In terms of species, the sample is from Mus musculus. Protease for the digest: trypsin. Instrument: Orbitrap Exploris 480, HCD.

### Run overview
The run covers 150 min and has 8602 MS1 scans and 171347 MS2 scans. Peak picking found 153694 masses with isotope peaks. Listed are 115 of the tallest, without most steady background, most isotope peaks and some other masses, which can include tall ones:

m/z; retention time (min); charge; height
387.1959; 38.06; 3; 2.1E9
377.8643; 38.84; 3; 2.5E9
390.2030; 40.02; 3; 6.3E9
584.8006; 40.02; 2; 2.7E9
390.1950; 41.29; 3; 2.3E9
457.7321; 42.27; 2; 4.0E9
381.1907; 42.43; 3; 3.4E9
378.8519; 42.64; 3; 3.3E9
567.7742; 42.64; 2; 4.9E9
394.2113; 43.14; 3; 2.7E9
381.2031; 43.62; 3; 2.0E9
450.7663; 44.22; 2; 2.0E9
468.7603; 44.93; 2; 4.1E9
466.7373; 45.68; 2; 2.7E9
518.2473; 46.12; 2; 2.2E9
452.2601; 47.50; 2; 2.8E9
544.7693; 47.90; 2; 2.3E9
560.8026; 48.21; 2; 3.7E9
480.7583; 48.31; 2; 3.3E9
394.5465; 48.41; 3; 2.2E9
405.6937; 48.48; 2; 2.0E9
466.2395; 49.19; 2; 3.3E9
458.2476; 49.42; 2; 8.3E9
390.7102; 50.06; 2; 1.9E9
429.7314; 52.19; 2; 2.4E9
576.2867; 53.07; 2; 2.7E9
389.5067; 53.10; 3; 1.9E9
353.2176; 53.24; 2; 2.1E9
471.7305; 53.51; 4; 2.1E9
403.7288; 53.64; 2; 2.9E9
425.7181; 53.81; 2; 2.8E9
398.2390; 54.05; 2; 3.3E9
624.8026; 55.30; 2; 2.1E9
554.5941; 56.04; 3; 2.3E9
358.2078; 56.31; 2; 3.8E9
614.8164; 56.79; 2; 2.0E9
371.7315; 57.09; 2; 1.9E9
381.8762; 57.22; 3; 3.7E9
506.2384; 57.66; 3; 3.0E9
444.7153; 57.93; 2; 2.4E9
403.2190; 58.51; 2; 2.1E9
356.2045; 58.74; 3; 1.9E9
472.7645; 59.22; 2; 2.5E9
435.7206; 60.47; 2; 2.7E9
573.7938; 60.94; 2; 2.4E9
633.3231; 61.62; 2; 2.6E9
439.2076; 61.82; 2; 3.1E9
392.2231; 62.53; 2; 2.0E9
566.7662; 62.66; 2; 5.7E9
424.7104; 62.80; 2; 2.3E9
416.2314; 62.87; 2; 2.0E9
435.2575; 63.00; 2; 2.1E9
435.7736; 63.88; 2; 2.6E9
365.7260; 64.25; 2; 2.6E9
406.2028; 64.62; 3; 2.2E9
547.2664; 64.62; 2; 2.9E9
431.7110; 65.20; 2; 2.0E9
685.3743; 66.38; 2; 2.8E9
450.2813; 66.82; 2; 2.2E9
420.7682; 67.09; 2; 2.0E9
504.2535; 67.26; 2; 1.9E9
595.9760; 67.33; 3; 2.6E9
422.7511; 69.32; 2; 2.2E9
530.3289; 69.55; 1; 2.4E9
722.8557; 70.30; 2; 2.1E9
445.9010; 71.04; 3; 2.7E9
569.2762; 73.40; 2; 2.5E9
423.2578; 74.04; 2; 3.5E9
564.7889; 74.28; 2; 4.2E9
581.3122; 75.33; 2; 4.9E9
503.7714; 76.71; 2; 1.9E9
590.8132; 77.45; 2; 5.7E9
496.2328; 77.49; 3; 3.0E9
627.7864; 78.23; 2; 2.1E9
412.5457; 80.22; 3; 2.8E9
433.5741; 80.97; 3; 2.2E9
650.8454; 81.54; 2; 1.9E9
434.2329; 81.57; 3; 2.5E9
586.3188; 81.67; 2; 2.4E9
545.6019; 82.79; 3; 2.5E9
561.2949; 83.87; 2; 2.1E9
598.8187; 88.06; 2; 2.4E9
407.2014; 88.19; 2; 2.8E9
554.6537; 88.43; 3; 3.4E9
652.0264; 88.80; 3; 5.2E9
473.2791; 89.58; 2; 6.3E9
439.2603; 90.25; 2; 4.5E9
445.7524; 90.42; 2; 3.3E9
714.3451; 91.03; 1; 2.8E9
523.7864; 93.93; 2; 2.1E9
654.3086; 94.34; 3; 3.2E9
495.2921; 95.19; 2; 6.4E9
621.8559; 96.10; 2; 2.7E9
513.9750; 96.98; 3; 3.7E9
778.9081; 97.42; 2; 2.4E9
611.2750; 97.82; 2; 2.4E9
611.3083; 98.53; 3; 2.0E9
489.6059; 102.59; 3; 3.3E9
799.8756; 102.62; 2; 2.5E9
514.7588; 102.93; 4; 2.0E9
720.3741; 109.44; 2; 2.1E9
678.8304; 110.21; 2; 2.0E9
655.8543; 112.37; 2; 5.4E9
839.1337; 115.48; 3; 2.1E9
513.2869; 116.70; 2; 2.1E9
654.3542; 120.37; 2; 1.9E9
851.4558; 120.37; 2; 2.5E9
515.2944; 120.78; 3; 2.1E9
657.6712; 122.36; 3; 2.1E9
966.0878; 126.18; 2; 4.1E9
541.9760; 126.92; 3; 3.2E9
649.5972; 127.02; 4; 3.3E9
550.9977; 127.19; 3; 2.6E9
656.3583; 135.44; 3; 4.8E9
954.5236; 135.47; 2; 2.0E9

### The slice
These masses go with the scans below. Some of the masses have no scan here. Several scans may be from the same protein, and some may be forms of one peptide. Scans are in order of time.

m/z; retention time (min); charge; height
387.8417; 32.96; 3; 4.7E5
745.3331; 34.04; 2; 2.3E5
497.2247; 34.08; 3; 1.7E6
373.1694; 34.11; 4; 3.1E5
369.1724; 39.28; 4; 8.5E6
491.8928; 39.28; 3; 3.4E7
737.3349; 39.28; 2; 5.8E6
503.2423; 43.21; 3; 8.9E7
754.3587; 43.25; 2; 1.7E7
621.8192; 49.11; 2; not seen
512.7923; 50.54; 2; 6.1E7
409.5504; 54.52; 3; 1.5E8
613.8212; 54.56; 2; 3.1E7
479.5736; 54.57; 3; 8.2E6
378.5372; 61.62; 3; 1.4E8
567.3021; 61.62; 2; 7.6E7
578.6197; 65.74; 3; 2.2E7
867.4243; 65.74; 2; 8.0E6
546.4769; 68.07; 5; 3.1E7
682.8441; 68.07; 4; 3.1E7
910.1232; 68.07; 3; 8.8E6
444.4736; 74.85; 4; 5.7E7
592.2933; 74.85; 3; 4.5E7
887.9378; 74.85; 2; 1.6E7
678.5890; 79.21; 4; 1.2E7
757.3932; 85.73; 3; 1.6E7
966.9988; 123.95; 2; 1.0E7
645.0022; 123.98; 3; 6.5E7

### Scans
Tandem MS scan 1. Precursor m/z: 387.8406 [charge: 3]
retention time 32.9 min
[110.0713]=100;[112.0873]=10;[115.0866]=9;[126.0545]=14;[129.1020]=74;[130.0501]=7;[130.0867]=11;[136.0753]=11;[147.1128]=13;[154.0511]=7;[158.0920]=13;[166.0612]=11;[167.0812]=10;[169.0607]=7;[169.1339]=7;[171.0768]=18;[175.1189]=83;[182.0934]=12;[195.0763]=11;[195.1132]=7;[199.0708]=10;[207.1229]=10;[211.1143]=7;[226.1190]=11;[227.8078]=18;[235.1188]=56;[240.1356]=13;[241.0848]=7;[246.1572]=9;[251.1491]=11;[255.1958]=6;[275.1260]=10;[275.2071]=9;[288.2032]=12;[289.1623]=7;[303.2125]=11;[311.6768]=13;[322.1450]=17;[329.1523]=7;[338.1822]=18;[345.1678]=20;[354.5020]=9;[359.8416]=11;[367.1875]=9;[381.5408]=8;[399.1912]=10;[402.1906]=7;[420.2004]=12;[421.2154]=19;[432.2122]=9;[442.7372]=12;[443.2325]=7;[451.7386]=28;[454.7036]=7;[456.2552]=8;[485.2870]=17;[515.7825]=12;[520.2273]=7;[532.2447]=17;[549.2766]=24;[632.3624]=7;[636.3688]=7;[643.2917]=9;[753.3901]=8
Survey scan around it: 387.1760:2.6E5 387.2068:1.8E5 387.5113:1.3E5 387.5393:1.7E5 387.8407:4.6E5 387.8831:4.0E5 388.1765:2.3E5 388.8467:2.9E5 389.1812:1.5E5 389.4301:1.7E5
Top hit: HPQGEQM(+15.99)YR (confidence 98%)
Marked peaks:
110.0713 H immonium
175.1189 y1
235.1188 b2
549.2766 y4-CH4SO
345.1678 b3-H2O
338.1822 y2
158.0920 y1-NH3
420.2004 b4
182.0934 b3++
136.0753 Y immonium
275.1260 b5++
207.1229 a2
112.0873 R-NH3 immonium
402.1906 b4-H2O

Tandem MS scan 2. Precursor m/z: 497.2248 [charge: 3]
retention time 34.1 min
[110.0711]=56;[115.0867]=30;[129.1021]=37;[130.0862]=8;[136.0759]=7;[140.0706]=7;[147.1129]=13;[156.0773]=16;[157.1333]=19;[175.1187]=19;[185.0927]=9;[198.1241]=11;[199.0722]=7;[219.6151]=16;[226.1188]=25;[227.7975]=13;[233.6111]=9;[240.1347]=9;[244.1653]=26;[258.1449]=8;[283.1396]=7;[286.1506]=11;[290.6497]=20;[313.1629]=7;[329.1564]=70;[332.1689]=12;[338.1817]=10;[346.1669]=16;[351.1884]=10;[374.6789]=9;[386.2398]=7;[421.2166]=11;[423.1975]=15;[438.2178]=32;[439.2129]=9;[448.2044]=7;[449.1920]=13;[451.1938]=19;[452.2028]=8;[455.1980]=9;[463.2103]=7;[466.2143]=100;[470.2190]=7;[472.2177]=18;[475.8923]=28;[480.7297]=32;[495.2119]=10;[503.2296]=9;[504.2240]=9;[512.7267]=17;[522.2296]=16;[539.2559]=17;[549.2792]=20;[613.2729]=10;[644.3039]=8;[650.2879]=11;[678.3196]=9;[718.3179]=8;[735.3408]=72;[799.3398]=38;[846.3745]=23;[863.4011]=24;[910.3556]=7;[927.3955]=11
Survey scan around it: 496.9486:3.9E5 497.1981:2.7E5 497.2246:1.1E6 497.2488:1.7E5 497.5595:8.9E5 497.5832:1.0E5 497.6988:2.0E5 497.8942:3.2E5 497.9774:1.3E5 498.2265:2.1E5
Against scan 1, the neutral mass is about 328.15 Da heavier. The peaks in common include scan 1's y1 and y2. Moved by the same mass, divided by the ion's charge: scan 1's b3++ to 346.1669 (b6++ here).
Top hit: DGRHPQGEQM(+15.99)YR (confidence 99%)
Marked peaks:
466.2143 b4
735.3408 y6-CH4SO
329.1564 b3
110.0711 H immonium
799.3398 y6
438.2178 a4
480.7297 y8-CH4SO++
475.8923 precursor-CH4SO+++
863.4011 y7-CH4SO
549.2792 y4-CH4SO
175.1187 y1
512.7267 y8++
156.0773 b3-H2O++
346.1669 b6++
449.1920 b4-NH3
927.3955 y7
421.2166 y3-CH4SO
338.1817 y2
613.2729 y4
351.1884 int(GRH)
678.3196 y5-CH4SO
233.6111 b4++
374.6789 b7++
455.1980 y7-H2O++
503.2296 b9++
136.0759 Y immonium
283.1396 int(PQG)
448.2044 b4-H2O

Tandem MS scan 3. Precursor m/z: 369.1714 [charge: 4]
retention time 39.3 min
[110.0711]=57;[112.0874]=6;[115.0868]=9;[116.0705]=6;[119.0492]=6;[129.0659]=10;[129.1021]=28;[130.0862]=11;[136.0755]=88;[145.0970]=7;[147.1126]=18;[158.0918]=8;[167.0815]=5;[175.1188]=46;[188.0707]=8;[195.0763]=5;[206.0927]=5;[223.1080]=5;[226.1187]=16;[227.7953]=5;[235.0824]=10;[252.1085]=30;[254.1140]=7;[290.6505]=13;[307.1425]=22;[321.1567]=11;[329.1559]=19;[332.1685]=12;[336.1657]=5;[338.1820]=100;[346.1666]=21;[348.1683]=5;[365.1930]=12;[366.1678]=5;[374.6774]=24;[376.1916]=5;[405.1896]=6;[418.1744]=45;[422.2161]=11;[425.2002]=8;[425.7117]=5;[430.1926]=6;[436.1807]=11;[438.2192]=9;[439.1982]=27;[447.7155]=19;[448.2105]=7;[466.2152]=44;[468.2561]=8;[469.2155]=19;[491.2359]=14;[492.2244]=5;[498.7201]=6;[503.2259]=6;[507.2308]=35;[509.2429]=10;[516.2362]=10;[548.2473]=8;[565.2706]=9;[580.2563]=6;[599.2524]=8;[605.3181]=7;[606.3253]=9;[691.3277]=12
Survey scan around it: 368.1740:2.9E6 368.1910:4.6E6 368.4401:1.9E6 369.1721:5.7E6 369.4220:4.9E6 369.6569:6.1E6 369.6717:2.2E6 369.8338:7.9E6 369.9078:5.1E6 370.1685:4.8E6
Against scan 2, the neutral mass is about 16.00 Da lighter. Recurring here: scan 2's b3, b4, b6++, b7++, b9++, y1 and y2.
Top hit: DGRHPQGEQMYR (confidence 99%)
Marked peaks:
338.1820 y2
136.0755 Y immonium
110.0711 H immonium
175.1188 y1
466.2152 b4
439.1982 b8++
374.6774 b7++
346.1666 b6++
329.1559 b3
226.1187 int(PQ)
691.3277 b6
321.1567 y2-NH3
438.2192 a4
158.0918 y1-NH3
580.2563 y4-NH3
503.2259 b9++
112.0874 R-NH3 immonium
430.1926 b8-H2O++
366.1678 b7-NH3++
Looks chimeric with: NHLGSYEC(+57.02)K, 3+, precursor 369.83. Ions: y1 147.1126, b2 252.1085, y2 307.1425, b3 365.1930, b4 422.2161, b5 509.2429, y4 599.2524

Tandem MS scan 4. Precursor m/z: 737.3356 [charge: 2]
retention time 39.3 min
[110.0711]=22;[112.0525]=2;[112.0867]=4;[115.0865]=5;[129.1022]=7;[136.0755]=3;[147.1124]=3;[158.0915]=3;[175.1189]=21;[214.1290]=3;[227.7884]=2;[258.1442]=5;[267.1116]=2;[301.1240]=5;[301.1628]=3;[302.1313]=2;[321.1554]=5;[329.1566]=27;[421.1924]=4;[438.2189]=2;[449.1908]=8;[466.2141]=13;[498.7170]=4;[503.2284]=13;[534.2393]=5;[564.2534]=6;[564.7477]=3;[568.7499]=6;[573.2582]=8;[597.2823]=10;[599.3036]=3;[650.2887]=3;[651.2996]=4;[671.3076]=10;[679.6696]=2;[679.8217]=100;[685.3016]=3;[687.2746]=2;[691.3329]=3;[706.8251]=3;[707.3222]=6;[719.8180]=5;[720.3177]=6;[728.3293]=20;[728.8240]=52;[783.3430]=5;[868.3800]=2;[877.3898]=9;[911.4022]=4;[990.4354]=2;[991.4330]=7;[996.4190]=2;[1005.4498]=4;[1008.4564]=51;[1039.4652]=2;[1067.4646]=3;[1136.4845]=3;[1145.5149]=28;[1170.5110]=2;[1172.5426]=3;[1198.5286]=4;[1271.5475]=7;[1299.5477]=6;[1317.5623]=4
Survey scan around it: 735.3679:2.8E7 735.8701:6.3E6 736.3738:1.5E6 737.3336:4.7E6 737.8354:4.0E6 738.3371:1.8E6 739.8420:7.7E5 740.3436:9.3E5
Same neutral mass as scan 3, in a different charge state and at about the same time. The peaks in common include scan 3's b3, b4, b6, b9++ and y1.
Top hit: DGRHPQGEQMYR (confidence 99%)
Marked peaks:
679.8217 y11++
728.8240 precursor-NH3++
1008.4564 y8
1145.5149 y9
329.1566 b3
110.0711 H immonium
175.1189 y1
728.3293 precursor-H2O++
466.2141 b4
503.2284 b9++
671.3076 y11-NH3++
597.2823 y4
877.3898 b8
573.2582 y9++
449.1908 b4-NH3
991.4330 y8-NH3
564.2534 y9-H2O++
1299.5477 b11
568.7499 b10++
783.3430 y6
321.1554 y2-NH3
112.0867 R-NH3 immonium
911.4022 y7
1005.4498 b9
1136.4845 b10
214.1290 int(GR)
691.3329 b6
136.0755 Y immonium
650.2887 b11++
564.7477 y9-NH3++
301.1628 a3
158.0915 y1-NH3
438.2189 a4
990.4354 y8-H2O

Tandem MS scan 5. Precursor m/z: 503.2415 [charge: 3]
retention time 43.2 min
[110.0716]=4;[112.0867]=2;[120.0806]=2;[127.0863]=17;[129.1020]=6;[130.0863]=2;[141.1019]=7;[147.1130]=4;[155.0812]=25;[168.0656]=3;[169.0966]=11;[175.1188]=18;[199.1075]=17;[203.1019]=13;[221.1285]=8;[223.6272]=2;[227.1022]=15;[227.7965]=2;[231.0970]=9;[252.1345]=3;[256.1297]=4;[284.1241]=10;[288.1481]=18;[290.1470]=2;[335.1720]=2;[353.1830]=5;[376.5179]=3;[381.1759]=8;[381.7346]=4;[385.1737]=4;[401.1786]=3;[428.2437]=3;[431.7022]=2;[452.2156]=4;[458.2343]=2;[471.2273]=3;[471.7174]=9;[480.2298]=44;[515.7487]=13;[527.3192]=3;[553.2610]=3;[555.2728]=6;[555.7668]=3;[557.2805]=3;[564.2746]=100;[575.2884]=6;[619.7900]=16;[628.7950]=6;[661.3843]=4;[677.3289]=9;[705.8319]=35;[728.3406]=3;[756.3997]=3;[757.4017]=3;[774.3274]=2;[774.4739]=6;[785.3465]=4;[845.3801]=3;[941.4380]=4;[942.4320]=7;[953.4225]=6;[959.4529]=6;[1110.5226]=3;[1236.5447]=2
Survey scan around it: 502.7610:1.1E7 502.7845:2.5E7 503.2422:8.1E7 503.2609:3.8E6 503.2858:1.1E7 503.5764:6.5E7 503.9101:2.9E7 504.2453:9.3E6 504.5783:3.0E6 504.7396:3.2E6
Top hit: PGPEPAPATDERDR (confidence 99%)
Marked peaks:
564.2746 y10++
480.2298 y8++
705.8319 y13++
155.0812 b2
288.1481 y4++
175.1188 y1
127.0863 a2
199.1075 int(PE-CO)
619.7900 y11-H2O++
227.1022 int(PE)
515.7487 y9++
169.0966 int(PA)
284.1241 int(GPE)
471.7174 y8-NH3++
677.3289 y12++
381.1759 b4
141.1019 int(PA-CO)
942.4320 y8-NH3
959.4529 y8
628.7950 y11++
575.2884 y4
555.2728 y10-H2O++
353.1830 a4
385.1737 int(PATD)
941.4380 y8-H2O
555.7668 y10-NH3++
553.2610 int(PAPATD)
1110.5226 y10-NH3
252.1345 b3
557.2805 y4-H2O
845.3801 y7-NH3
471.2273 y8-H2O++
401.1786 int(DER)
431.7022 y7++
290.1470 y2
223.6272 y3++
112.0867 R-NH3 immonium

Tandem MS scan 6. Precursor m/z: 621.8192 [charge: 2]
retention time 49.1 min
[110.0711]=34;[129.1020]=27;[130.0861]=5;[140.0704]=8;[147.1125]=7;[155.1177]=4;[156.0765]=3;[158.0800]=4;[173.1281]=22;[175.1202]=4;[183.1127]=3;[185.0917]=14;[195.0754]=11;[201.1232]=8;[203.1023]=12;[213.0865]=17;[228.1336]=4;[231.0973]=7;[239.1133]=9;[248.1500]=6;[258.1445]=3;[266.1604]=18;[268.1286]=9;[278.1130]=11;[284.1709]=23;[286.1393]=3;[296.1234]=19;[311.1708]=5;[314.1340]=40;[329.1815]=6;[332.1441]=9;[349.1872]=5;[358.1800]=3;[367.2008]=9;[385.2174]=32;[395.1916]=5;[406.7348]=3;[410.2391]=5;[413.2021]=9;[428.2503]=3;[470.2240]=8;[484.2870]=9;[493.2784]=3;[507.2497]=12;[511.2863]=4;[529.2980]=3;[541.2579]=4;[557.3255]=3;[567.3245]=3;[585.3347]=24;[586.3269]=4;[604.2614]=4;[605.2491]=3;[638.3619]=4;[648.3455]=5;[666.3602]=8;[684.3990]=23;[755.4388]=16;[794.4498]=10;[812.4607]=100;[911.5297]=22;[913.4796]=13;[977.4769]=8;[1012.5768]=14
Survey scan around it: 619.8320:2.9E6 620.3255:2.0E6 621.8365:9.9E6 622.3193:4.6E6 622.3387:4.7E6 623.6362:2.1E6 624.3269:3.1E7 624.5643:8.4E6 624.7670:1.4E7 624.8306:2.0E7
Top hit: HKPMLIDM(+15.99)NK (confidence 30%); else HKPM(+15.99)LIDMNK (confidence 30%)
Marked peaks under the best match:
110.0711 H immonium
129.1020 y1-H2O
266.1604 b2
913.4796 y8-CH4SO
977.4769 y8
147.1125 y1
248.1500 b2-H2O
130.0861 y1-NH3

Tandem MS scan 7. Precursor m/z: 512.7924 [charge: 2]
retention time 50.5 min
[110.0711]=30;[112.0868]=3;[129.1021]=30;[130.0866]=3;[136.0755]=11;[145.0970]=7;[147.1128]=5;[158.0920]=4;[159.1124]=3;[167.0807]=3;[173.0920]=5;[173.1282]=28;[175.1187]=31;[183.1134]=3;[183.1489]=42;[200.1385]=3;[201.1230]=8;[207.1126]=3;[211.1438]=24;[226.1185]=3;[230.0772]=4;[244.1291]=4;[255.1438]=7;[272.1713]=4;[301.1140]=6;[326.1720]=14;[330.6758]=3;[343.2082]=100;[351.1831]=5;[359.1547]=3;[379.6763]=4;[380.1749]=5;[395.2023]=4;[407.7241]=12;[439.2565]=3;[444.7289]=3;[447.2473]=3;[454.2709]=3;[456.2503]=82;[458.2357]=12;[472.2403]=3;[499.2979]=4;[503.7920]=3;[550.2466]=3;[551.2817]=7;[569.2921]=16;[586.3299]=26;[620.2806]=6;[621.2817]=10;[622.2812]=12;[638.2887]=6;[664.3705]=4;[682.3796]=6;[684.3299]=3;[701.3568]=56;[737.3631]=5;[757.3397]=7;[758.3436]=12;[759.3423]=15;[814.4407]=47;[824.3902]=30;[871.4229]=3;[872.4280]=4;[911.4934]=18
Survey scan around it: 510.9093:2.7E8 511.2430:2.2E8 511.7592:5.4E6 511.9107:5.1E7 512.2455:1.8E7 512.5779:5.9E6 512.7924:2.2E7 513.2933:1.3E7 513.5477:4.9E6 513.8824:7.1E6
Top hit: LPLDKDPAR (confidence 99%)
Marked peaks:
343.2082 y3
456.2503 y8++
701.3568 y6
814.4407 y7
183.1489 a2
175.1187 y1
586.3299 y5
211.1438 b2
911.4934 y8
569.2921 int(PLDKD)
326.1720 int(PLD)
458.2357 y4
407.7241 y7++
682.3796 b6
351.1831 y6++
158.0920 y1-NH3
664.3705 b6-H2O
244.1291 int(DK)
112.0868 R-NH3 immonium
359.1547 int(DKD)
439.2565 b4
503.7920 precursor-H2O++
472.2403 int(LDKD)
447.2473 y8-H2O++
684.3299 y6-NH3

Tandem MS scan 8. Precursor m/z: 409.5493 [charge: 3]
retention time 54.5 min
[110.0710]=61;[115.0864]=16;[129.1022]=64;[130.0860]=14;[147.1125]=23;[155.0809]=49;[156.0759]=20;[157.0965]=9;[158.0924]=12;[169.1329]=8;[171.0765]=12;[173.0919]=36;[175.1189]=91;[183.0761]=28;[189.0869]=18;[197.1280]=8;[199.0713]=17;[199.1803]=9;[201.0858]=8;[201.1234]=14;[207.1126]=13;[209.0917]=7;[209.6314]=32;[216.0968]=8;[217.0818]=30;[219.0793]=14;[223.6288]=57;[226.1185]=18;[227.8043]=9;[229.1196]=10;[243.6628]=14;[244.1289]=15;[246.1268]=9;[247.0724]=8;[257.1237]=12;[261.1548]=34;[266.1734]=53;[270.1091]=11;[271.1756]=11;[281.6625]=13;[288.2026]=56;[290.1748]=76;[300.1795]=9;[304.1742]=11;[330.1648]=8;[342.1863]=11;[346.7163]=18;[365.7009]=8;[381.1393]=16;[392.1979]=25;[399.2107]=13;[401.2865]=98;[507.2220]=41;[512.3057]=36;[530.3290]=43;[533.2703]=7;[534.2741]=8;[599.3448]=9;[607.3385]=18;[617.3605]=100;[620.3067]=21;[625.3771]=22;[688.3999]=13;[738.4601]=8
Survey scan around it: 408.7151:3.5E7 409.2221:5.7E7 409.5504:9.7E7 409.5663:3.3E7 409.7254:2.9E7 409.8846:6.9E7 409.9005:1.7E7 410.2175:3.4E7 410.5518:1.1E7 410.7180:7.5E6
Top hit: HKPMLIDMNK (confidence 99%)
Marked peaks:
129.1022 y1-H2O
110.0710 H immonium
507.2220 y4
261.1548 y2
392.1979 y3
147.1125 y1
620.3067 y5
607.3385 b5
244.1289 y2-NH3
130.0860 y1-NH3
304.1742 b5++

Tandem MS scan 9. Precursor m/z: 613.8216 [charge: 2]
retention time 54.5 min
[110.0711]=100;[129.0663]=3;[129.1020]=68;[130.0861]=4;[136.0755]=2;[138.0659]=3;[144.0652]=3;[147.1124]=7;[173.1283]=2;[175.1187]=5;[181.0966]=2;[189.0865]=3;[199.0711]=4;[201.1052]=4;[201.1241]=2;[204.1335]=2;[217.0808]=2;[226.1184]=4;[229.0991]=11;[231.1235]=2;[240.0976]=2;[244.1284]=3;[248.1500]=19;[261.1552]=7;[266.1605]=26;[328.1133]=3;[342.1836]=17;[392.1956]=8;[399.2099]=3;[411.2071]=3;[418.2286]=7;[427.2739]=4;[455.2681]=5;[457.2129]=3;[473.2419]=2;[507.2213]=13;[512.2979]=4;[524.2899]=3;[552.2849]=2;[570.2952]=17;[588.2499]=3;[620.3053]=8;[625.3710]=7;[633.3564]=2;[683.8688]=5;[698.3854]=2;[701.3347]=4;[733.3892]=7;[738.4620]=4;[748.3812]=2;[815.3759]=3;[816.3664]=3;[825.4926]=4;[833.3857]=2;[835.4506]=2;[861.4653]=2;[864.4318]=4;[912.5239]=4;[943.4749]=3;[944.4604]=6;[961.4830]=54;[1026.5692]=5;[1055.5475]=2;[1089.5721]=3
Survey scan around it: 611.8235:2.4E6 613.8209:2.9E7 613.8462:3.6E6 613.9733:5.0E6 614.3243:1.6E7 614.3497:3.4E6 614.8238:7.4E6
Same neutral mass as scan 8, at another charge and at about the same time. Recurring here: scan 8's y1, y2, y3, y4 and y5.
Top hit: HKPMLIDMNK (confidence 99%)
Marked peaks:
110.0711 H immonium
129.1020 y1-H2O
961.4830 y8
266.1605 b2
248.1500 b2-H2O
342.1836 int(PML)
570.2952 int(PMLID)
507.2213 y4
229.0991 int(PM)
392.1956 y3
620.3053 y5
733.3892 y6
261.1552 y2
418.2286 b7++
147.1124 y1
944.4604 y8-NH3
455.2681 int(PMLI)
130.0861 y1-NH3
701.3347 int(PMLIDM)
864.4318 y7
201.1052 int(PM-CO)
244.1284 y2-NH3
1089.5721 y9
943.4749 y8-H2O
835.4506 b7
473.2419 int(MLID)

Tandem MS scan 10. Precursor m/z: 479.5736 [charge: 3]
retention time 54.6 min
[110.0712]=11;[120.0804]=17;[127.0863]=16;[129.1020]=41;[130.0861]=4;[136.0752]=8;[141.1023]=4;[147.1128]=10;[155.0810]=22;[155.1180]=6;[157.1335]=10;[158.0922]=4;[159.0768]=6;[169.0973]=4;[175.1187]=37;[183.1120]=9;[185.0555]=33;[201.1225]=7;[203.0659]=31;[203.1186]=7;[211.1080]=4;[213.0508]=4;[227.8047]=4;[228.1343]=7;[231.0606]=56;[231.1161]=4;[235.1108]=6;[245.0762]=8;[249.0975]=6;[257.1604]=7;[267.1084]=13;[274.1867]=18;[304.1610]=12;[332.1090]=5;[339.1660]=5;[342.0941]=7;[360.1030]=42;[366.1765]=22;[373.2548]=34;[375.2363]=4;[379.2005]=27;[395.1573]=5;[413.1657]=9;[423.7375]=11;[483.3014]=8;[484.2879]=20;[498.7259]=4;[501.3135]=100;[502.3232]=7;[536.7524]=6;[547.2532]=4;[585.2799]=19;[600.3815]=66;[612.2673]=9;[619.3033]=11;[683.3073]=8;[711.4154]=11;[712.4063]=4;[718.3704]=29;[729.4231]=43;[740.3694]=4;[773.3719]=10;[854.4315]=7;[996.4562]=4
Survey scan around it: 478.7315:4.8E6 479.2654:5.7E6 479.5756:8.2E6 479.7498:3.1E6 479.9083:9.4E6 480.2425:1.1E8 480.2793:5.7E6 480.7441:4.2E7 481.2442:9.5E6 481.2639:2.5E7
Top hit: GPLPAEDPAREER (confidence 90%)
Marked peaks:
175.1187 y1
379.2005 y6++
155.0810 b2
585.2799 y10++
127.0863 a2
304.1610 y2
536.7524 y9++
158.0922 y1-NH3
740.3694 y6-NH3
Looks chimeric with: DDEVQVVR, 2+, precursor 480.24. Ions: b2 231.0606, y2 274.1867, b3 360.1030, y3 373.2548, y4 501.3135, y5 600.3815, y6 729.4231

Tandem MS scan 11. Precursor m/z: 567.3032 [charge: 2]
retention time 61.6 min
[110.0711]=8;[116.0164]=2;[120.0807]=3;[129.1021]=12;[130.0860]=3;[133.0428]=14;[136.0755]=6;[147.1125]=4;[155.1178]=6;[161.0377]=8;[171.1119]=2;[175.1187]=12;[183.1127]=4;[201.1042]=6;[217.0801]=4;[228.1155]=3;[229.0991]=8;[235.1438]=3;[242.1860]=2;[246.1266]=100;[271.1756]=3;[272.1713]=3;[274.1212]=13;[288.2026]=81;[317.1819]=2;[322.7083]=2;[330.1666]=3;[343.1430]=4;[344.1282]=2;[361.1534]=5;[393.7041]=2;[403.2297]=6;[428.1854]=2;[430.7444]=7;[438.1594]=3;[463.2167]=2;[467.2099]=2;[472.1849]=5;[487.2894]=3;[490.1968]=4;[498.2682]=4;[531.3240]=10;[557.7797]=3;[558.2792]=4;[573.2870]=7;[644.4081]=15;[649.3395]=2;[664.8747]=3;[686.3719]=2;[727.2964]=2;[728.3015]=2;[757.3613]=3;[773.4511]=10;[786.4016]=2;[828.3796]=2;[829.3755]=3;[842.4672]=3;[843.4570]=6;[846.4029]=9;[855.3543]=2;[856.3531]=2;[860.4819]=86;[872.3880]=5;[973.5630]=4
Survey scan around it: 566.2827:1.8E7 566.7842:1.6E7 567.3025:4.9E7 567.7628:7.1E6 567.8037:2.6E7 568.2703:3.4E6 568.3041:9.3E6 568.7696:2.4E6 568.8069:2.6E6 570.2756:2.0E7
Top hit: C(+57.02)ISELKDIR (confidence 99%)
Marked peaks:
246.1266 a2
860.4819 y7
288.2026 y2
644.4081 y5
133.0428 a1
274.1212 b2
175.1187 y1
773.4511 y6
531.3240 y4
846.4029 b7
430.7444 y7++
843.4570 y7-NH3
403.2297 y3
361.1534 b3
472.1849 b4-H2O
973.5630 y8
490.1968 b4
343.1430 b3-H2O
217.0801 int(SE)
842.4672 y7-H2O
330.1666 int(ISE)
829.3755 b7-NH3
271.1756 y2-NH3
487.2894 y8++
322.7083 y5++
242.1860 int(LK)

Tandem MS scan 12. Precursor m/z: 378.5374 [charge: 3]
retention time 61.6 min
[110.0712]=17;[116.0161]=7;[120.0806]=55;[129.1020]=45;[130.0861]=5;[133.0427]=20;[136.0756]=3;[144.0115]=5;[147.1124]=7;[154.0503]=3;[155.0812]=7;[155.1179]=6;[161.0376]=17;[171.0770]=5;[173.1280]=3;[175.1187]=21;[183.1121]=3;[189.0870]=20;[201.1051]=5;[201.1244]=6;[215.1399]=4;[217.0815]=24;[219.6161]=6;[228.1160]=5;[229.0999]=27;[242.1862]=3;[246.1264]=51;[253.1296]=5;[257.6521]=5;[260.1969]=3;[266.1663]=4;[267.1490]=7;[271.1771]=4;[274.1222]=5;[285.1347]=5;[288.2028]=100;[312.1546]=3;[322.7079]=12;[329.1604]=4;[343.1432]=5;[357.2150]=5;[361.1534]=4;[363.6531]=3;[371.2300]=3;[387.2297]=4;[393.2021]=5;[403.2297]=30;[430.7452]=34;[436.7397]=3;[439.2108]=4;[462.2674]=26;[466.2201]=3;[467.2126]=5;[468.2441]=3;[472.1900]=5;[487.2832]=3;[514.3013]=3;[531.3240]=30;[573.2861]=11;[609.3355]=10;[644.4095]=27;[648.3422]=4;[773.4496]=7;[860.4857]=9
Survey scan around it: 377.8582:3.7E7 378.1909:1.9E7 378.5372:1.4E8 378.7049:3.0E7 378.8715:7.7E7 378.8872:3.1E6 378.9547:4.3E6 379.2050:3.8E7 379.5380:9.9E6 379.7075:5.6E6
The same neutral mass as scan 11, in a different charge state and at about the same time. Shared peaks include scan 11's y3, y4, y5, y5++, y6, y7, y7++ and y8++.
Top hit: C(+57.02)ISELKDIR (confidence 99%)
Marked peaks:
288.2028 y2
246.1264 a2
430.7452 y7++
403.2297 y3
531.3240 y4
644.4095 y5
217.0815 int(SE)
175.1187 y1
133.0427 a1
189.0870 int(SE-CO)
322.7079 y5++
860.4857 y7
773.4496 y6
201.1244 int(IS)
274.1222 b2
257.6521 y4-NH3++
357.2150 int(LKD)
472.1900 b4-H2O
343.1432 b3-H2O
387.2297 y6++
361.1534 b3
266.1663 y4++
271.1771 y2-NH3
514.3013 y4-NH3
242.1862 int(LK)
371.2300 int(ELK)
487.2832 y8++
183.1121 int(IS-H2O)
173.1280 int(IS-CO)

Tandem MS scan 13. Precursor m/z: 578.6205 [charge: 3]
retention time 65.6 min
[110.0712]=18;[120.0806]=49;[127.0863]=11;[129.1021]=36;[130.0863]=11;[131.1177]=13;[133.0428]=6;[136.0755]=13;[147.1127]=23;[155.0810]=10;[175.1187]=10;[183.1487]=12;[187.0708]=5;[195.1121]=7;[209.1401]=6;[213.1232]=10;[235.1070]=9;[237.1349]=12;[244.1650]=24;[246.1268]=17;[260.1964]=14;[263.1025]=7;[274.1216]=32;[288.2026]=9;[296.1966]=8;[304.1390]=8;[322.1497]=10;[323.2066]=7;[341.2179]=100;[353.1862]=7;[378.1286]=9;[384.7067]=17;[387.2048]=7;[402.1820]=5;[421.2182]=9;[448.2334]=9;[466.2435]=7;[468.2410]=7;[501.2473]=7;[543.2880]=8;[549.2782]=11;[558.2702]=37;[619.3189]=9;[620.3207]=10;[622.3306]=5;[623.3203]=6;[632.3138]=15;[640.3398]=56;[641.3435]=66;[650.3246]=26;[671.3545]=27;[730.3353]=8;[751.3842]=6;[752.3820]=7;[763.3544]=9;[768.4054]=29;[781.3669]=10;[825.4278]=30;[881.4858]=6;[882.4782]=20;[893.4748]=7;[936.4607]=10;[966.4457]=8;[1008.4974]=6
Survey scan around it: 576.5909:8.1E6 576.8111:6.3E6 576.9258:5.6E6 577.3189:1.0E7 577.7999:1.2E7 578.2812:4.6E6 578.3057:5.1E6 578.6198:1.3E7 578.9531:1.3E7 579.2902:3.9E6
Top hit: SPHVQTMQGPLGC(+57.02)PPK (confidence 99%)
Marked peaks:
341.2179 y3
558.2702 y5
129.1021 y1-H2O
825.4278 y8
768.4054 y7
671.3545 y6
650.3246 b6
244.1650 y2
147.1127 y1
110.0712 H immonium
384.7067 y7++
632.3138 b6-H2O
237.1349 int(HV)
549.2782 b5
127.0863 int(GP-CO)
130.0863 y1-NH3
155.0810 int(GP)
936.4607 y9-NH3
322.1497 b3
781.3669 b7
763.3544 b7-H2O
421.2182 b4
304.1390 b3-H2O
966.4457 b9
323.2066 y3-H2O
195.1121 int(PP)
501.2473 y4
466.2435 int(HVQT)
751.3842 y7-NH3
209.1401 int(HV-CO)
133.0428 C(cam) immonium
622.3306 a6
Looks chimeric with: IC(+57.02)LQPPPSSR, 2+, precursor 577.80. Ions: y1 175.1187, b2 274.1216, b3 387.2048, y5 543.2880, y6 640.3398, y8 881.4858

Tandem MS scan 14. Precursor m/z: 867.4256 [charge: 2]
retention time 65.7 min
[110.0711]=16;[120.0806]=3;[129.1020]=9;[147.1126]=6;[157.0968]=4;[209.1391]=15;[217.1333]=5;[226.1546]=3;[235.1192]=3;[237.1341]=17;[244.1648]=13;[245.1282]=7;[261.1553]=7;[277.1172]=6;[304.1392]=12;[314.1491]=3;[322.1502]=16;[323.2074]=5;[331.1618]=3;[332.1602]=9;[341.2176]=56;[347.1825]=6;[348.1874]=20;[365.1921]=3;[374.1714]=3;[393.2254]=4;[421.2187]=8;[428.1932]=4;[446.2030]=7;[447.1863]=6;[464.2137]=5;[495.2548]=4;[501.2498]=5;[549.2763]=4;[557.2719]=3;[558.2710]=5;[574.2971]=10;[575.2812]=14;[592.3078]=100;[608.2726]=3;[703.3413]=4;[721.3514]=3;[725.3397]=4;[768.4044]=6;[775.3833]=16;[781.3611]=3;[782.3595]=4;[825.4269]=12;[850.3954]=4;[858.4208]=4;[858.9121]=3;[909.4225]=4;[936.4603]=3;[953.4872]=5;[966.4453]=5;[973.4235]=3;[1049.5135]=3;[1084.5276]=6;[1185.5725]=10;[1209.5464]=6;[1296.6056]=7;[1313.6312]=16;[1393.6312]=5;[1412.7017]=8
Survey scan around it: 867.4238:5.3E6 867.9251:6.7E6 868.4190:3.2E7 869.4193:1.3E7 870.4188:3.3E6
The same neutral mass as scan 13, at another charge and at about the same time. Recurring here: scan 13's b9, y1, y2, y3, y4, y5, y7 and y8.
Top hit: SPHVQTMQGPLGC(+57.02)PPK (confidence 99%)
Marked peaks:
341.2176 y3
237.1341 int(HV)
1313.6312 y12
775.3833 y14++
322.1502 b3
110.0711 H immonium
209.1391 int(HV-CO)
244.1648 y2
304.1392 b3-H2O
825.4269 y8
1185.5725 y11
129.1020 y1-H2O
421.2187 b4
1412.7017 y13
1296.6056 y12-NH3
1084.5276 y10
768.4044 y7
147.1126 y1
558.2710 y5
966.4453 b9
501.2498 y4
1393.6312 b13
323.2074 y3-H2O
953.4872 y9
858.4208 precursor-H2O++
549.2763 b5
157.0968 a2
428.1932 int(PLGC(+57.02))
909.4225 b8
393.2254 a4
235.1192 int(PH)
365.1921 int(HVQ)
936.4603 y9-NH3
858.9121 precursor-NH3++
226.1546 y2-H2O
781.3611 b7

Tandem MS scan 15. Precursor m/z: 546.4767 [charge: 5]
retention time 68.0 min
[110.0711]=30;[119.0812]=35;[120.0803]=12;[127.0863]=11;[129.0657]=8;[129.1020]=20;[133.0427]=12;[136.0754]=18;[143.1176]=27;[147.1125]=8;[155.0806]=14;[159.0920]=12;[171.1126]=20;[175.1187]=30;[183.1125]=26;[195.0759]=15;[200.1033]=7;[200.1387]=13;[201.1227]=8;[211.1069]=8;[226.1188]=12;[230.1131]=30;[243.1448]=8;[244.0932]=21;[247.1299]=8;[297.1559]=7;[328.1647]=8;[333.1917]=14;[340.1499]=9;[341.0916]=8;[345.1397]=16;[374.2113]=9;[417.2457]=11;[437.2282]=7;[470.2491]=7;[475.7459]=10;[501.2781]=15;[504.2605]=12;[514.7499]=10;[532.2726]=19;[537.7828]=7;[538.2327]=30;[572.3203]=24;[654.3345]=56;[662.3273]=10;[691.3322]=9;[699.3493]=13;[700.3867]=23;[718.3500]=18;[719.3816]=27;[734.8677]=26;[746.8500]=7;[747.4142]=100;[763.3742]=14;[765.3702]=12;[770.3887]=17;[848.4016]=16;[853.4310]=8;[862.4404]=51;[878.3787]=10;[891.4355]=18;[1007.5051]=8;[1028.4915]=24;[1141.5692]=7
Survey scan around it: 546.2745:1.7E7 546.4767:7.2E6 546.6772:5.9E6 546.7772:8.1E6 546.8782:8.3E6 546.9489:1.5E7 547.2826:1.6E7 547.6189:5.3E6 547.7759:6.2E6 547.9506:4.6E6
Top hit: QVEVTVHKGDQC(+57.02)QLVGPAQPSHWK (confidence 90%)
Marked peaks:
654.3345 y5
110.0711 H immonium
1028.4915 y18-NH3++
129.1020 y1-H2O
333.1917 y2
200.1387 a2
226.1188 int(GPA)
133.0427 C(cam) immonium
504.2605 y9++
765.3702 y6-NH3
159.0920 W immonium
475.7459 y8++
691.3322 b12++
340.1499 b3-NH3
853.4310 y7
211.1069 b2-NH3
147.1125 y1
1007.5051 y9
470.2491 y3
297.1559 int(PAQ)
746.8500 b13-NH3++

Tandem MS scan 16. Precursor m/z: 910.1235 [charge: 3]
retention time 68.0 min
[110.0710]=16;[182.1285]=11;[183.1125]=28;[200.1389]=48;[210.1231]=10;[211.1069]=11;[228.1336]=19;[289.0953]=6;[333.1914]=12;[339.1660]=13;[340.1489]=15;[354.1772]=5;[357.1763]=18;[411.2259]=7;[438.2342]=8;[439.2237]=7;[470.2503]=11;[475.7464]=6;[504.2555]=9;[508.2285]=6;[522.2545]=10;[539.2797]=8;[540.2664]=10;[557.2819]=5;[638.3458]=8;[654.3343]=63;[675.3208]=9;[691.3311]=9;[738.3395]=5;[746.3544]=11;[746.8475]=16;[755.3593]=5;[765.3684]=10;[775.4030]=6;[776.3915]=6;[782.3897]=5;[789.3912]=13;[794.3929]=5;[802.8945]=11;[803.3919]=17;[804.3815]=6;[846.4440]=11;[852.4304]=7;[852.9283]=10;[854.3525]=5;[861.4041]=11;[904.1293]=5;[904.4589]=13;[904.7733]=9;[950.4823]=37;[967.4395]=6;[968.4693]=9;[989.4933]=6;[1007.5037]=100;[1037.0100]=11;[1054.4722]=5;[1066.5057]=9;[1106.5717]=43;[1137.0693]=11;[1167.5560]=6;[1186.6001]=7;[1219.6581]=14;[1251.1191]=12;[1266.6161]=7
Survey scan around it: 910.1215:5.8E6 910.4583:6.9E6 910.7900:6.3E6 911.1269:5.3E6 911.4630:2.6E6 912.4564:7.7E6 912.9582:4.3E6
The same neutral mass as scan 15, at another charge and at about the same time. Shared peaks include scan 15's b12++, y2, y3, y5, y8++, y9 and y9++.
Top hit: QVEVTVHKGDQC(+57.02)QLVGPAQPSHWK (confidence 99%)
Marked peaks:
1007.5037 y9
654.3343 y5
200.1389 a2
1106.5717 y10
950.4823 y8
228.1336 b2
357.1763 b3
803.3919 b14-NH3++
110.0710 H immonium
746.8475 b13-NH3++
340.1489 b3-NH3
1219.6581 y11
339.1660 b3-H2O
904.4589 precursor-H2O+++ isotope
1251.1191 y22++
333.1914 y2
1037.0100 y18++
746.3544 b13-H2O++
802.8945 b14-H2O++
470.2503 y3
1137.0693 y20++
211.1069 b2-NH3
765.3684 y6-NH3
210.1231 b2-H2O
540.2664 b5-NH3
852.9283 b15-NH3++
691.3311 b12++
504.2555 y9++
968.4693 y17++
539.2797 b5-H2O
438.2342 b4-H2O
638.3458 b6-H2O
1186.6001 y21++
852.4304 b15-H2O++
475.7464 y8++
289.0953 int(QC(+57.02))
776.3915 b7-NH3
775.4030 b7-H2O
989.4933 y9-H2O
508.2285 int(PSHW)
354.1772 int(GPAQ)
755.3593 b13++
904.1293 precursor-H2O+++
782.3897 y6

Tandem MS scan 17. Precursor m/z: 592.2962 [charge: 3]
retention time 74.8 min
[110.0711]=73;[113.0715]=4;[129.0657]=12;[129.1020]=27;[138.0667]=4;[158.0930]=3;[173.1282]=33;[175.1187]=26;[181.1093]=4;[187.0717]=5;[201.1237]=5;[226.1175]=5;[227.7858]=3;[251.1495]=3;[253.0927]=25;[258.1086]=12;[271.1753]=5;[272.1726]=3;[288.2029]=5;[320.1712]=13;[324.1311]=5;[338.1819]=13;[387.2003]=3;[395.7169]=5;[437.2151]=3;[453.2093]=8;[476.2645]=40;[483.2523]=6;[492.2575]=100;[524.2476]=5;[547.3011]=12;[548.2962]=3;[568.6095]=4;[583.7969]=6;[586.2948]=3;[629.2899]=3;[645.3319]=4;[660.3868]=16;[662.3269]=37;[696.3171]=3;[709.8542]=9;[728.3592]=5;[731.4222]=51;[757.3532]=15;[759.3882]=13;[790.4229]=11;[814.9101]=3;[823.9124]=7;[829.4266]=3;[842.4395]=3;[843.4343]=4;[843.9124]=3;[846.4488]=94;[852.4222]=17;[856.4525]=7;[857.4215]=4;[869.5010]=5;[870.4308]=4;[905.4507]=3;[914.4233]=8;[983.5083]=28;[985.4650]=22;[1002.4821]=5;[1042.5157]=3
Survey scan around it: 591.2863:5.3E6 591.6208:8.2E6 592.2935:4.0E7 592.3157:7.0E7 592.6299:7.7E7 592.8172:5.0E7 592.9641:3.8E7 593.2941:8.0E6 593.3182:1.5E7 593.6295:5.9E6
Top hit: AGEVERDLDKADGMIR (confidence 99%)
Marked peaks:
476.2645 y4
662.3269 y6
175.1187 y1
985.4650 b9
852.4222 y15++
757.3532 b7
759.3882 y13++
129.0657 b2
258.1086 b3
790.4229 y7
709.8542 y12++
823.9124 y14++
583.7969 b11-H2O++
395.7169 y7++
288.2029 y2
271.1753 y2-NH3
870.4308 b8
645.3319 y11++
842.4395 a8
843.9124 y15-NH3++
586.2948 precursor-H2O+++
387.2003 y7-NH3++
158.0930 y1-NH3
905.4507 y8
814.9101 y14-H2O++

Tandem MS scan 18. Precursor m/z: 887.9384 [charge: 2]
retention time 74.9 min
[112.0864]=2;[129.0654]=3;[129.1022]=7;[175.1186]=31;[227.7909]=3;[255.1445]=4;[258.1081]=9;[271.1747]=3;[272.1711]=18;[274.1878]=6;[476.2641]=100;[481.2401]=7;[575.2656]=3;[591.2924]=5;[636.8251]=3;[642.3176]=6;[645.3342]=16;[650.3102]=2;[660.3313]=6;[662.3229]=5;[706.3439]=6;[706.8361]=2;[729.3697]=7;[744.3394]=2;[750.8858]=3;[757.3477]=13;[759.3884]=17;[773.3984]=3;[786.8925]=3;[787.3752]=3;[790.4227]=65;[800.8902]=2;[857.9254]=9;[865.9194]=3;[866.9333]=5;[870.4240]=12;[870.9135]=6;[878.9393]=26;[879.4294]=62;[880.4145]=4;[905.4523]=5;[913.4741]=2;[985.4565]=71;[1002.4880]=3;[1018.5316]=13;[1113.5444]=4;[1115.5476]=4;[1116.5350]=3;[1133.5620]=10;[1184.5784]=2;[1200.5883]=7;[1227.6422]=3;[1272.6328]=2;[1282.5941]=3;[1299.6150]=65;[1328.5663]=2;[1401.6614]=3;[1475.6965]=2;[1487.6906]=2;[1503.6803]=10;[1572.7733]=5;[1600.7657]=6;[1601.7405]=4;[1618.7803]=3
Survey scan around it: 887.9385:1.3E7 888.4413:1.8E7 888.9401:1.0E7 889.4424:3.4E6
The same neutral mass as scan 17, at another charge and at about the same time. Shared peaks include scan 17's b9, y1, y4, y6, y7, y8, y11++ and y13++.
Top hit: AGEVERDLDKADGMIR (confidence 99%)
Marked peaks:
476.2641 y4
985.4565 b9
1299.6150 b12
790.4227 y7
879.4294 precursor-NH3++
175.1186 y1
878.9393 precursor-H2O++
759.3884 y13++
645.3342 y11++
757.3477 b7
1018.5316 y9
870.4240 b8
1133.5620 y10
258.1081 b3
1600.7657 b15
642.3176 b6
905.4523 y8
662.3229 y6
1572.7733 a15
591.2924 y5
1115.5476 y10-H2O
1113.5444 b10
271.1747 y2-NH3
750.8858 y13-NH3++
1116.5350 y10-NH3
129.0654 b2
1282.5941 b12-NH3
773.3984 y7-NH3
1401.6614 y12-NH3
636.8251 y11-NH3++
650.3102 b12++
744.3394 b14++
1272.6328 y11-NH3
112.0864 R-NH3 immonium
1487.6906 b14
1184.5784 b11
800.8902 b15++

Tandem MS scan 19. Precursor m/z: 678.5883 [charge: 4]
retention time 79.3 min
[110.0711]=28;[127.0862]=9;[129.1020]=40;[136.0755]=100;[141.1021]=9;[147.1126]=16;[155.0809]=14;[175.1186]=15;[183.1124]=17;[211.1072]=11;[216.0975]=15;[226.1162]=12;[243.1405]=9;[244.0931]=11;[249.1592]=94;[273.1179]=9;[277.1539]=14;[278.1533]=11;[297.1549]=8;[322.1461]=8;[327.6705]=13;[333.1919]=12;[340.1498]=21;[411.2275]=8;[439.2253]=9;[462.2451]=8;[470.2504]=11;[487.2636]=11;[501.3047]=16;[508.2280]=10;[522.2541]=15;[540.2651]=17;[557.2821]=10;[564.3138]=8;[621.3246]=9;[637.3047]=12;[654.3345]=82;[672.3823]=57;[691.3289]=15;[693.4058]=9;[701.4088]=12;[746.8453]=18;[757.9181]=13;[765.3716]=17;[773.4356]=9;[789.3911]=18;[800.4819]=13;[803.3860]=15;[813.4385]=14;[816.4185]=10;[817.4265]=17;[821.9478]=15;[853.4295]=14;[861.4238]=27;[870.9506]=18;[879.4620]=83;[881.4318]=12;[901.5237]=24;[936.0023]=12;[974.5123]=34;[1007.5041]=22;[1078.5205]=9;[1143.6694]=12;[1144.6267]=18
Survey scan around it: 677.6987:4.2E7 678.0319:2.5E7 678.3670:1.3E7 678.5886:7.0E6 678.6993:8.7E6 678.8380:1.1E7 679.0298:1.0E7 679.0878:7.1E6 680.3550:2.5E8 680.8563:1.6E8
Compared with scan 15, the neutral mass is about 17.02 Da lighter. Shared peaks include that scan's y1, y2, y3, y5, y7 and y9.
Top hit: (-17.03)-QVEVTVHKGDQC(+57.02)QLVGPAQPSHWK (confidence 99%)
Marked peaks:
654.3345 y5
129.1020 y1-H2O
110.0711 H immonium
1007.5041 y9
340.1498 b3
746.8453 b13++
765.3716 y6-NH3
540.2651 b5
183.1124 a2
147.1126 y1
803.3860 b14++
522.2541 b5-H2O
853.4295 y7
327.6705 y5++
637.3047 y5-NH3
333.1919 y2
226.1162 int(GPA)
881.4318 b16++
211.1072 b2
470.2504 y3
557.2821 y4
508.2280 int(PSHW)
621.3246 b6-H2O
297.1549 int(PAQ)

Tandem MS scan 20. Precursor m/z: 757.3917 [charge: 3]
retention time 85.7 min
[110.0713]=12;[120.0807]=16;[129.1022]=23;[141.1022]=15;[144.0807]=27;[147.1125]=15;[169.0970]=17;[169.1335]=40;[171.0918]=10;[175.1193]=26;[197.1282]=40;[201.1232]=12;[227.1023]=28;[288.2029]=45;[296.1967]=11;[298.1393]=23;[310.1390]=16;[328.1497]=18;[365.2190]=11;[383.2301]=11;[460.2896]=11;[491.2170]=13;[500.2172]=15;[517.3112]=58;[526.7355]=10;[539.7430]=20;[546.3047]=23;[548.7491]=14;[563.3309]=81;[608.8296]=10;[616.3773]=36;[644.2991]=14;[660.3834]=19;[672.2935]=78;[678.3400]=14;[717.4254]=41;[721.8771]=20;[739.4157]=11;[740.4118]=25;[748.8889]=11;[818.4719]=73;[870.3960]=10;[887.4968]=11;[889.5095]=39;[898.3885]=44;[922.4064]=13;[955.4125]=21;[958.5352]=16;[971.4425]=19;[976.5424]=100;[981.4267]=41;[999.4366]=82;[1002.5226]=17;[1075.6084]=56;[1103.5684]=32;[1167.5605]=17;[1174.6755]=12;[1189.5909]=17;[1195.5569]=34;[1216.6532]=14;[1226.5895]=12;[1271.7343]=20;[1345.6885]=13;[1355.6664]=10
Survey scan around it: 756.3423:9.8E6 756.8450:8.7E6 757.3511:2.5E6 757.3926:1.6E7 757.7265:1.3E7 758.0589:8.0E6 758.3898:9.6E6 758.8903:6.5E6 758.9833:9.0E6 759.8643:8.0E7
Top hit: EREEGAPETPVVSATTVGTLAR (confidence 99%)
Marked peaks:
976.5424 y10
999.4366 b9
672.2935 b6
818.4719 y8
517.3112 y5
1075.6084 y11
898.3885 b8
717.4254 y7
981.4267 b9-H2O
169.1335 int(PV-CO)
197.1282 int(PV)
889.5095 y9
616.3773 y6
1195.5569 b11
227.1023 int(PE)
175.1193 y1
298.1393 int(APE)
1271.7343 y13
539.7430 b10-H2O++
971.4425 a9
328.1497 int(PET)
1167.5605 a11
169.0970 int(AP)
310.1390 int(PET-H2O)
958.5352 y10-H2O
500.2172 b9++
141.1022 int(AP-CO)
644.2991 a6
548.7491 b10++
491.2170 b9-H2O++
201.1232 int(TV)
1174.6755 y12
296.1967 int(PVV)
460.2896 y4
383.2301 int(PVVS)
870.3960 a8

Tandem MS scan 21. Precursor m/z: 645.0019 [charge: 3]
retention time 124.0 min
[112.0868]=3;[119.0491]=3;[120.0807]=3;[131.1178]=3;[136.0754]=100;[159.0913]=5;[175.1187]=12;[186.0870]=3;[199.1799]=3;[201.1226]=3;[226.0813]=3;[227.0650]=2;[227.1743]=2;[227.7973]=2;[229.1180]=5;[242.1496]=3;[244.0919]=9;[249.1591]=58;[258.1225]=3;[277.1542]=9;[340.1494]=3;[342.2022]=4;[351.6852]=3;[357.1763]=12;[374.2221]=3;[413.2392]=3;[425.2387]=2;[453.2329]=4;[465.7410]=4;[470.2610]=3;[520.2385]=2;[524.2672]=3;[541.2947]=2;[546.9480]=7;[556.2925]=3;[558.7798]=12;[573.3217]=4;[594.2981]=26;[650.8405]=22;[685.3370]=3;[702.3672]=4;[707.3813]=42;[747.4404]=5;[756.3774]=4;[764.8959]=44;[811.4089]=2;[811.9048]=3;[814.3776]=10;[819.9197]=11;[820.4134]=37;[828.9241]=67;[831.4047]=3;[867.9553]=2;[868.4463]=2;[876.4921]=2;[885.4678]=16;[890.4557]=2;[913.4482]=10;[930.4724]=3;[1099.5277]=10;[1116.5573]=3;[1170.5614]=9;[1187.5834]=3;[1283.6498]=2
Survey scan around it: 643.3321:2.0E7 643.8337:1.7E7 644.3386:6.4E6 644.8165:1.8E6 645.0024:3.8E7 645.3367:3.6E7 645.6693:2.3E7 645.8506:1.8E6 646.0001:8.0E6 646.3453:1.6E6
Top hit: YLQDLLAWVEENQRR (confidence 99%)
Marked peaks:
136.0754 Y immonium
828.9241 y13++
249.1591 a2
764.8959 y12++
707.3813 y11++
820.4134 y13-NH3++
594.2981 y9++
650.8405 y10++
885.4678 y14++
357.1763 int(LQD)
558.7798 y8++
175.1187 y1
819.9197 y13-H2O++
913.4482 y7-NH3
1099.5277 y8-NH3
814.3776 y6-NH3
244.0919 int(QD)
277.1542 b2
1170.5614 y9-NH3
159.0913 W immonium
229.1180 int(DL)
465.7410 y7++
342.2022 int(DLL)
702.3672 y5
756.3774 y12-NH3++
573.3217 y4
685.3370 y5-NH3
470.2610 int(LQDL)
413.2392 int(DLLA)
1187.5834 y9
351.6852 y5++
1116.5573 y8
930.4724 y7
242.1496 int(LQ)
831.4047 y6
201.1226 int(DL-CO)
112.0868 R-NH3 immonium
556.2925 y4-NH3
258.1225 int(AW)
199.1799 int(LL-CO)
1283.6498 y10-NH3
227.1743 int(LL)
520.2385 b4

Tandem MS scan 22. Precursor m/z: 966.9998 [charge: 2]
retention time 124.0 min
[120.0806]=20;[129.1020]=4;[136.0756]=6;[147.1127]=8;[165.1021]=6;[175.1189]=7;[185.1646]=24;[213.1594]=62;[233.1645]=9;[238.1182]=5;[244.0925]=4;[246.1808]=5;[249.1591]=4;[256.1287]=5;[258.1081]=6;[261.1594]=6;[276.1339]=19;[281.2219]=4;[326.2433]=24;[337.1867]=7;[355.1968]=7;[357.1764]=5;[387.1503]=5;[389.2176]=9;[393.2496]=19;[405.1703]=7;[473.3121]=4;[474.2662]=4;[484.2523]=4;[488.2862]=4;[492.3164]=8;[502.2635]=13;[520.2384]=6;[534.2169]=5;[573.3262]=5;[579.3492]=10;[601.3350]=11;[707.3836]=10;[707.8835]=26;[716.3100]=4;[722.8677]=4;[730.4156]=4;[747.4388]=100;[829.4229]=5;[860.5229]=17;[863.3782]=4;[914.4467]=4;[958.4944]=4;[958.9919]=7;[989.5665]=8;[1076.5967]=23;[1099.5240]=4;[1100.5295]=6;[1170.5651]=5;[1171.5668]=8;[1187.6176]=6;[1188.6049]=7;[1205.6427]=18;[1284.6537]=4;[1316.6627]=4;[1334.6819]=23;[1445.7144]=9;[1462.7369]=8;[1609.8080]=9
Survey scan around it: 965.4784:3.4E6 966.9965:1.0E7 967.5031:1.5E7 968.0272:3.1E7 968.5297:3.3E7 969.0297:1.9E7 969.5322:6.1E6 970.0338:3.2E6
Same neutral mass as scan 21, at another charge and at about the same time. Recurring here: that scan's b4, y1, y4 and y11++.
Top hit: YLQDLLAWVEENQRR (confidence 60%)
Marked peaks:
707.3836 y11++
175.1189 y1
958.9919 precursor-NH3++ isotope
136.0756 Y immonium
520.2384 b4
1170.5651 y9-NH3
573.3262 y4
249.1591 a2
958.4944 precursor-NH3++
1099.5240 y8-NH3

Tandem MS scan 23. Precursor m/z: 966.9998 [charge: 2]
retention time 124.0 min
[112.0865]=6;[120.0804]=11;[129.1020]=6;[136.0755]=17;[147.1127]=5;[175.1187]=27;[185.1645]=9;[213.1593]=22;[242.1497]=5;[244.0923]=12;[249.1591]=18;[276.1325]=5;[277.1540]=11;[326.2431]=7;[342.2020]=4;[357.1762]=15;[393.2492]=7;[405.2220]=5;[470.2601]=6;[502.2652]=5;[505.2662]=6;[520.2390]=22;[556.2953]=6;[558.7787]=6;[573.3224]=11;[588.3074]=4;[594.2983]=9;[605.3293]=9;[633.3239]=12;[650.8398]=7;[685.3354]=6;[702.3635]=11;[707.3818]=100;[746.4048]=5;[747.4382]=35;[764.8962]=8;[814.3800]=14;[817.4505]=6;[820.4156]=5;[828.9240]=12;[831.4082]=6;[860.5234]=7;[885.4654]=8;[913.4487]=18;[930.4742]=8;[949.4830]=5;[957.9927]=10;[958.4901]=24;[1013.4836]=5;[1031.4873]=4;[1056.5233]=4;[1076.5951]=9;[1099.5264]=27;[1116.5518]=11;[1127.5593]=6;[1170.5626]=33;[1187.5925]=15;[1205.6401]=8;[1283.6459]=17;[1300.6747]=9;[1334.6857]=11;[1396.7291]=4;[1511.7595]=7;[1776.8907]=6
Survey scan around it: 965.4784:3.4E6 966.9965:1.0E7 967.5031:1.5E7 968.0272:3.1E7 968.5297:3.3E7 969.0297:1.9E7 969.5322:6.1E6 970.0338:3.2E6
The same neutral mass as scan 21, at another charge and at about the same time. The peaks in common include scan 21's y8++, y9, y9++, y10++, y11++, y12++, y13++ and y14++.
Top hit: YLQDLLAWVEENQRR (confidence 99%)
Marked peaks:
707.3818 y11++
1170.5626 y9-NH3
1099.5264 y8-NH3
175.1187 y1
958.4901 precursor-NH3++
520.2390 b4
249.1591 a2
913.4487 y7-NH3
136.0755 Y immonium
1283.6459 y10-NH3
1187.5925 y9
357.1762 int(LQD)
814.3800 y6-NH3
828.9240 y13++
244.0923 int(QD)
633.3239 b5
1116.5518 y8
277.1540 b2
573.3224 y4
702.3635 y5
957.9927 precursor-H2O++
605.3293 a5
594.2983 y9++
1300.6747 y10
764.8962 y12++
885.4654 y14++
930.4742 y7
650.8398 y10++
1511.7595 y12-NH3
685.3354 y5-NH3
831.4082 y6
470.2601 int(LQDL)
817.4505 b7
558.7787 y8++
556.2953 y4-NH3
112.0865 R-NH3 immonium
746.4048 b6
820.4156 y13-NH3++
242.1497 int(LQ)
1396.7291 y11-NH3
342.2020 int(DLL)

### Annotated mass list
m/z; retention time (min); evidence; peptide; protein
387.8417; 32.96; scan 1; HPQGEQM(+15.99)YR; Plec
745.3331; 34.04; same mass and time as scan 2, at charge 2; DGRHPQGEQM(+15.99)YR; Plec
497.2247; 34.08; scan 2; DGRHPQGEQM(+15.99)YR; Plec
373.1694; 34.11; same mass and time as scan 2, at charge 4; DGRHPQGEQM(+15.99)YR; Plec
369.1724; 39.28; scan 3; DGRHPQGEQMYR; Plec
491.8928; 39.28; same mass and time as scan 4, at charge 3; DGRHPQGEQMYR; Plec
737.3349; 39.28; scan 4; DGRHPQGEQMYR; Plec
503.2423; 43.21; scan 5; PGPEPAPATDERDR; Plec
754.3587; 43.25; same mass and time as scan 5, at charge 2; PGPEPAPATDERDR; Plec
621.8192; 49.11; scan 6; HKPMLIDM(+15.99)NK (only a guess); Plec, if the peptide is right
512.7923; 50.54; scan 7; LPLDKDPAR; Plec
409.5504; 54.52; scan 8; HKPMLIDMNK; Plec
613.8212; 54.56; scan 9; HKPMLIDMNK; Plec
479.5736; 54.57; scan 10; GPLPAEDPAREER; Plec
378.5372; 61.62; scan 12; C(+57.02)ISELKDIR; Plec
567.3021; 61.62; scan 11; C(+57.02)ISELKDIR; Plec
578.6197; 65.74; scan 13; SPHVQTMQGPLGC(+57.02)PPK; Plec
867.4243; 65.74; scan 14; SPHVQTMQGPLGC(+57.02)PPK; Plec
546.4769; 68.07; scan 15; QVEVTVHKGDQC(+57.02)QLVGPAQPSHWK; Plec
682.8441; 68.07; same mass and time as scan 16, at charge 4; QVEVTVHKGDQC(+57.02)QLVGPAQPSHWK; Plec
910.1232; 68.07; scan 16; QVEVTVHKGDQC(+57.02)QLVGPAQPSHWK; Plec
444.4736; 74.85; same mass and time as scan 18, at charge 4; AGEVERDLDKADGMIR; Plec
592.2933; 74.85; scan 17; AGEVERDLDKADGMIR; Plec
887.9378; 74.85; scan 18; AGEVERDLDKADGMIR; Plec
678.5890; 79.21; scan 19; (-17.03)-QVEVTVHKGDQC(+57.02)QLVGPAQPSHWK; Plec
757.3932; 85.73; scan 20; EREEGAPETPVVSATTVGTLAR; Plec
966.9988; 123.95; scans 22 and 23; YLQDLLAWVEENQRR; Plec
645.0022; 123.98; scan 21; YLQDLLAWVEENQRR; Plec

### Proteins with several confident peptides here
- Scans 1, 2, 3, 4, 5, 7, 8, 9, 10, 11, 12, 13, 14, 15, 16, 17, 18, 19, 20, 21 and 23: 12 peptides of Plectin (Plec, Q9QXS1). These scans cover residues 114-129, 131-143, 150-185, 348-357, 583-598, 609-620, 669-683, 962-985, 1130-1138 and 1154-1162 of its 4691 residues. Scans 6 and 22 may belong here too.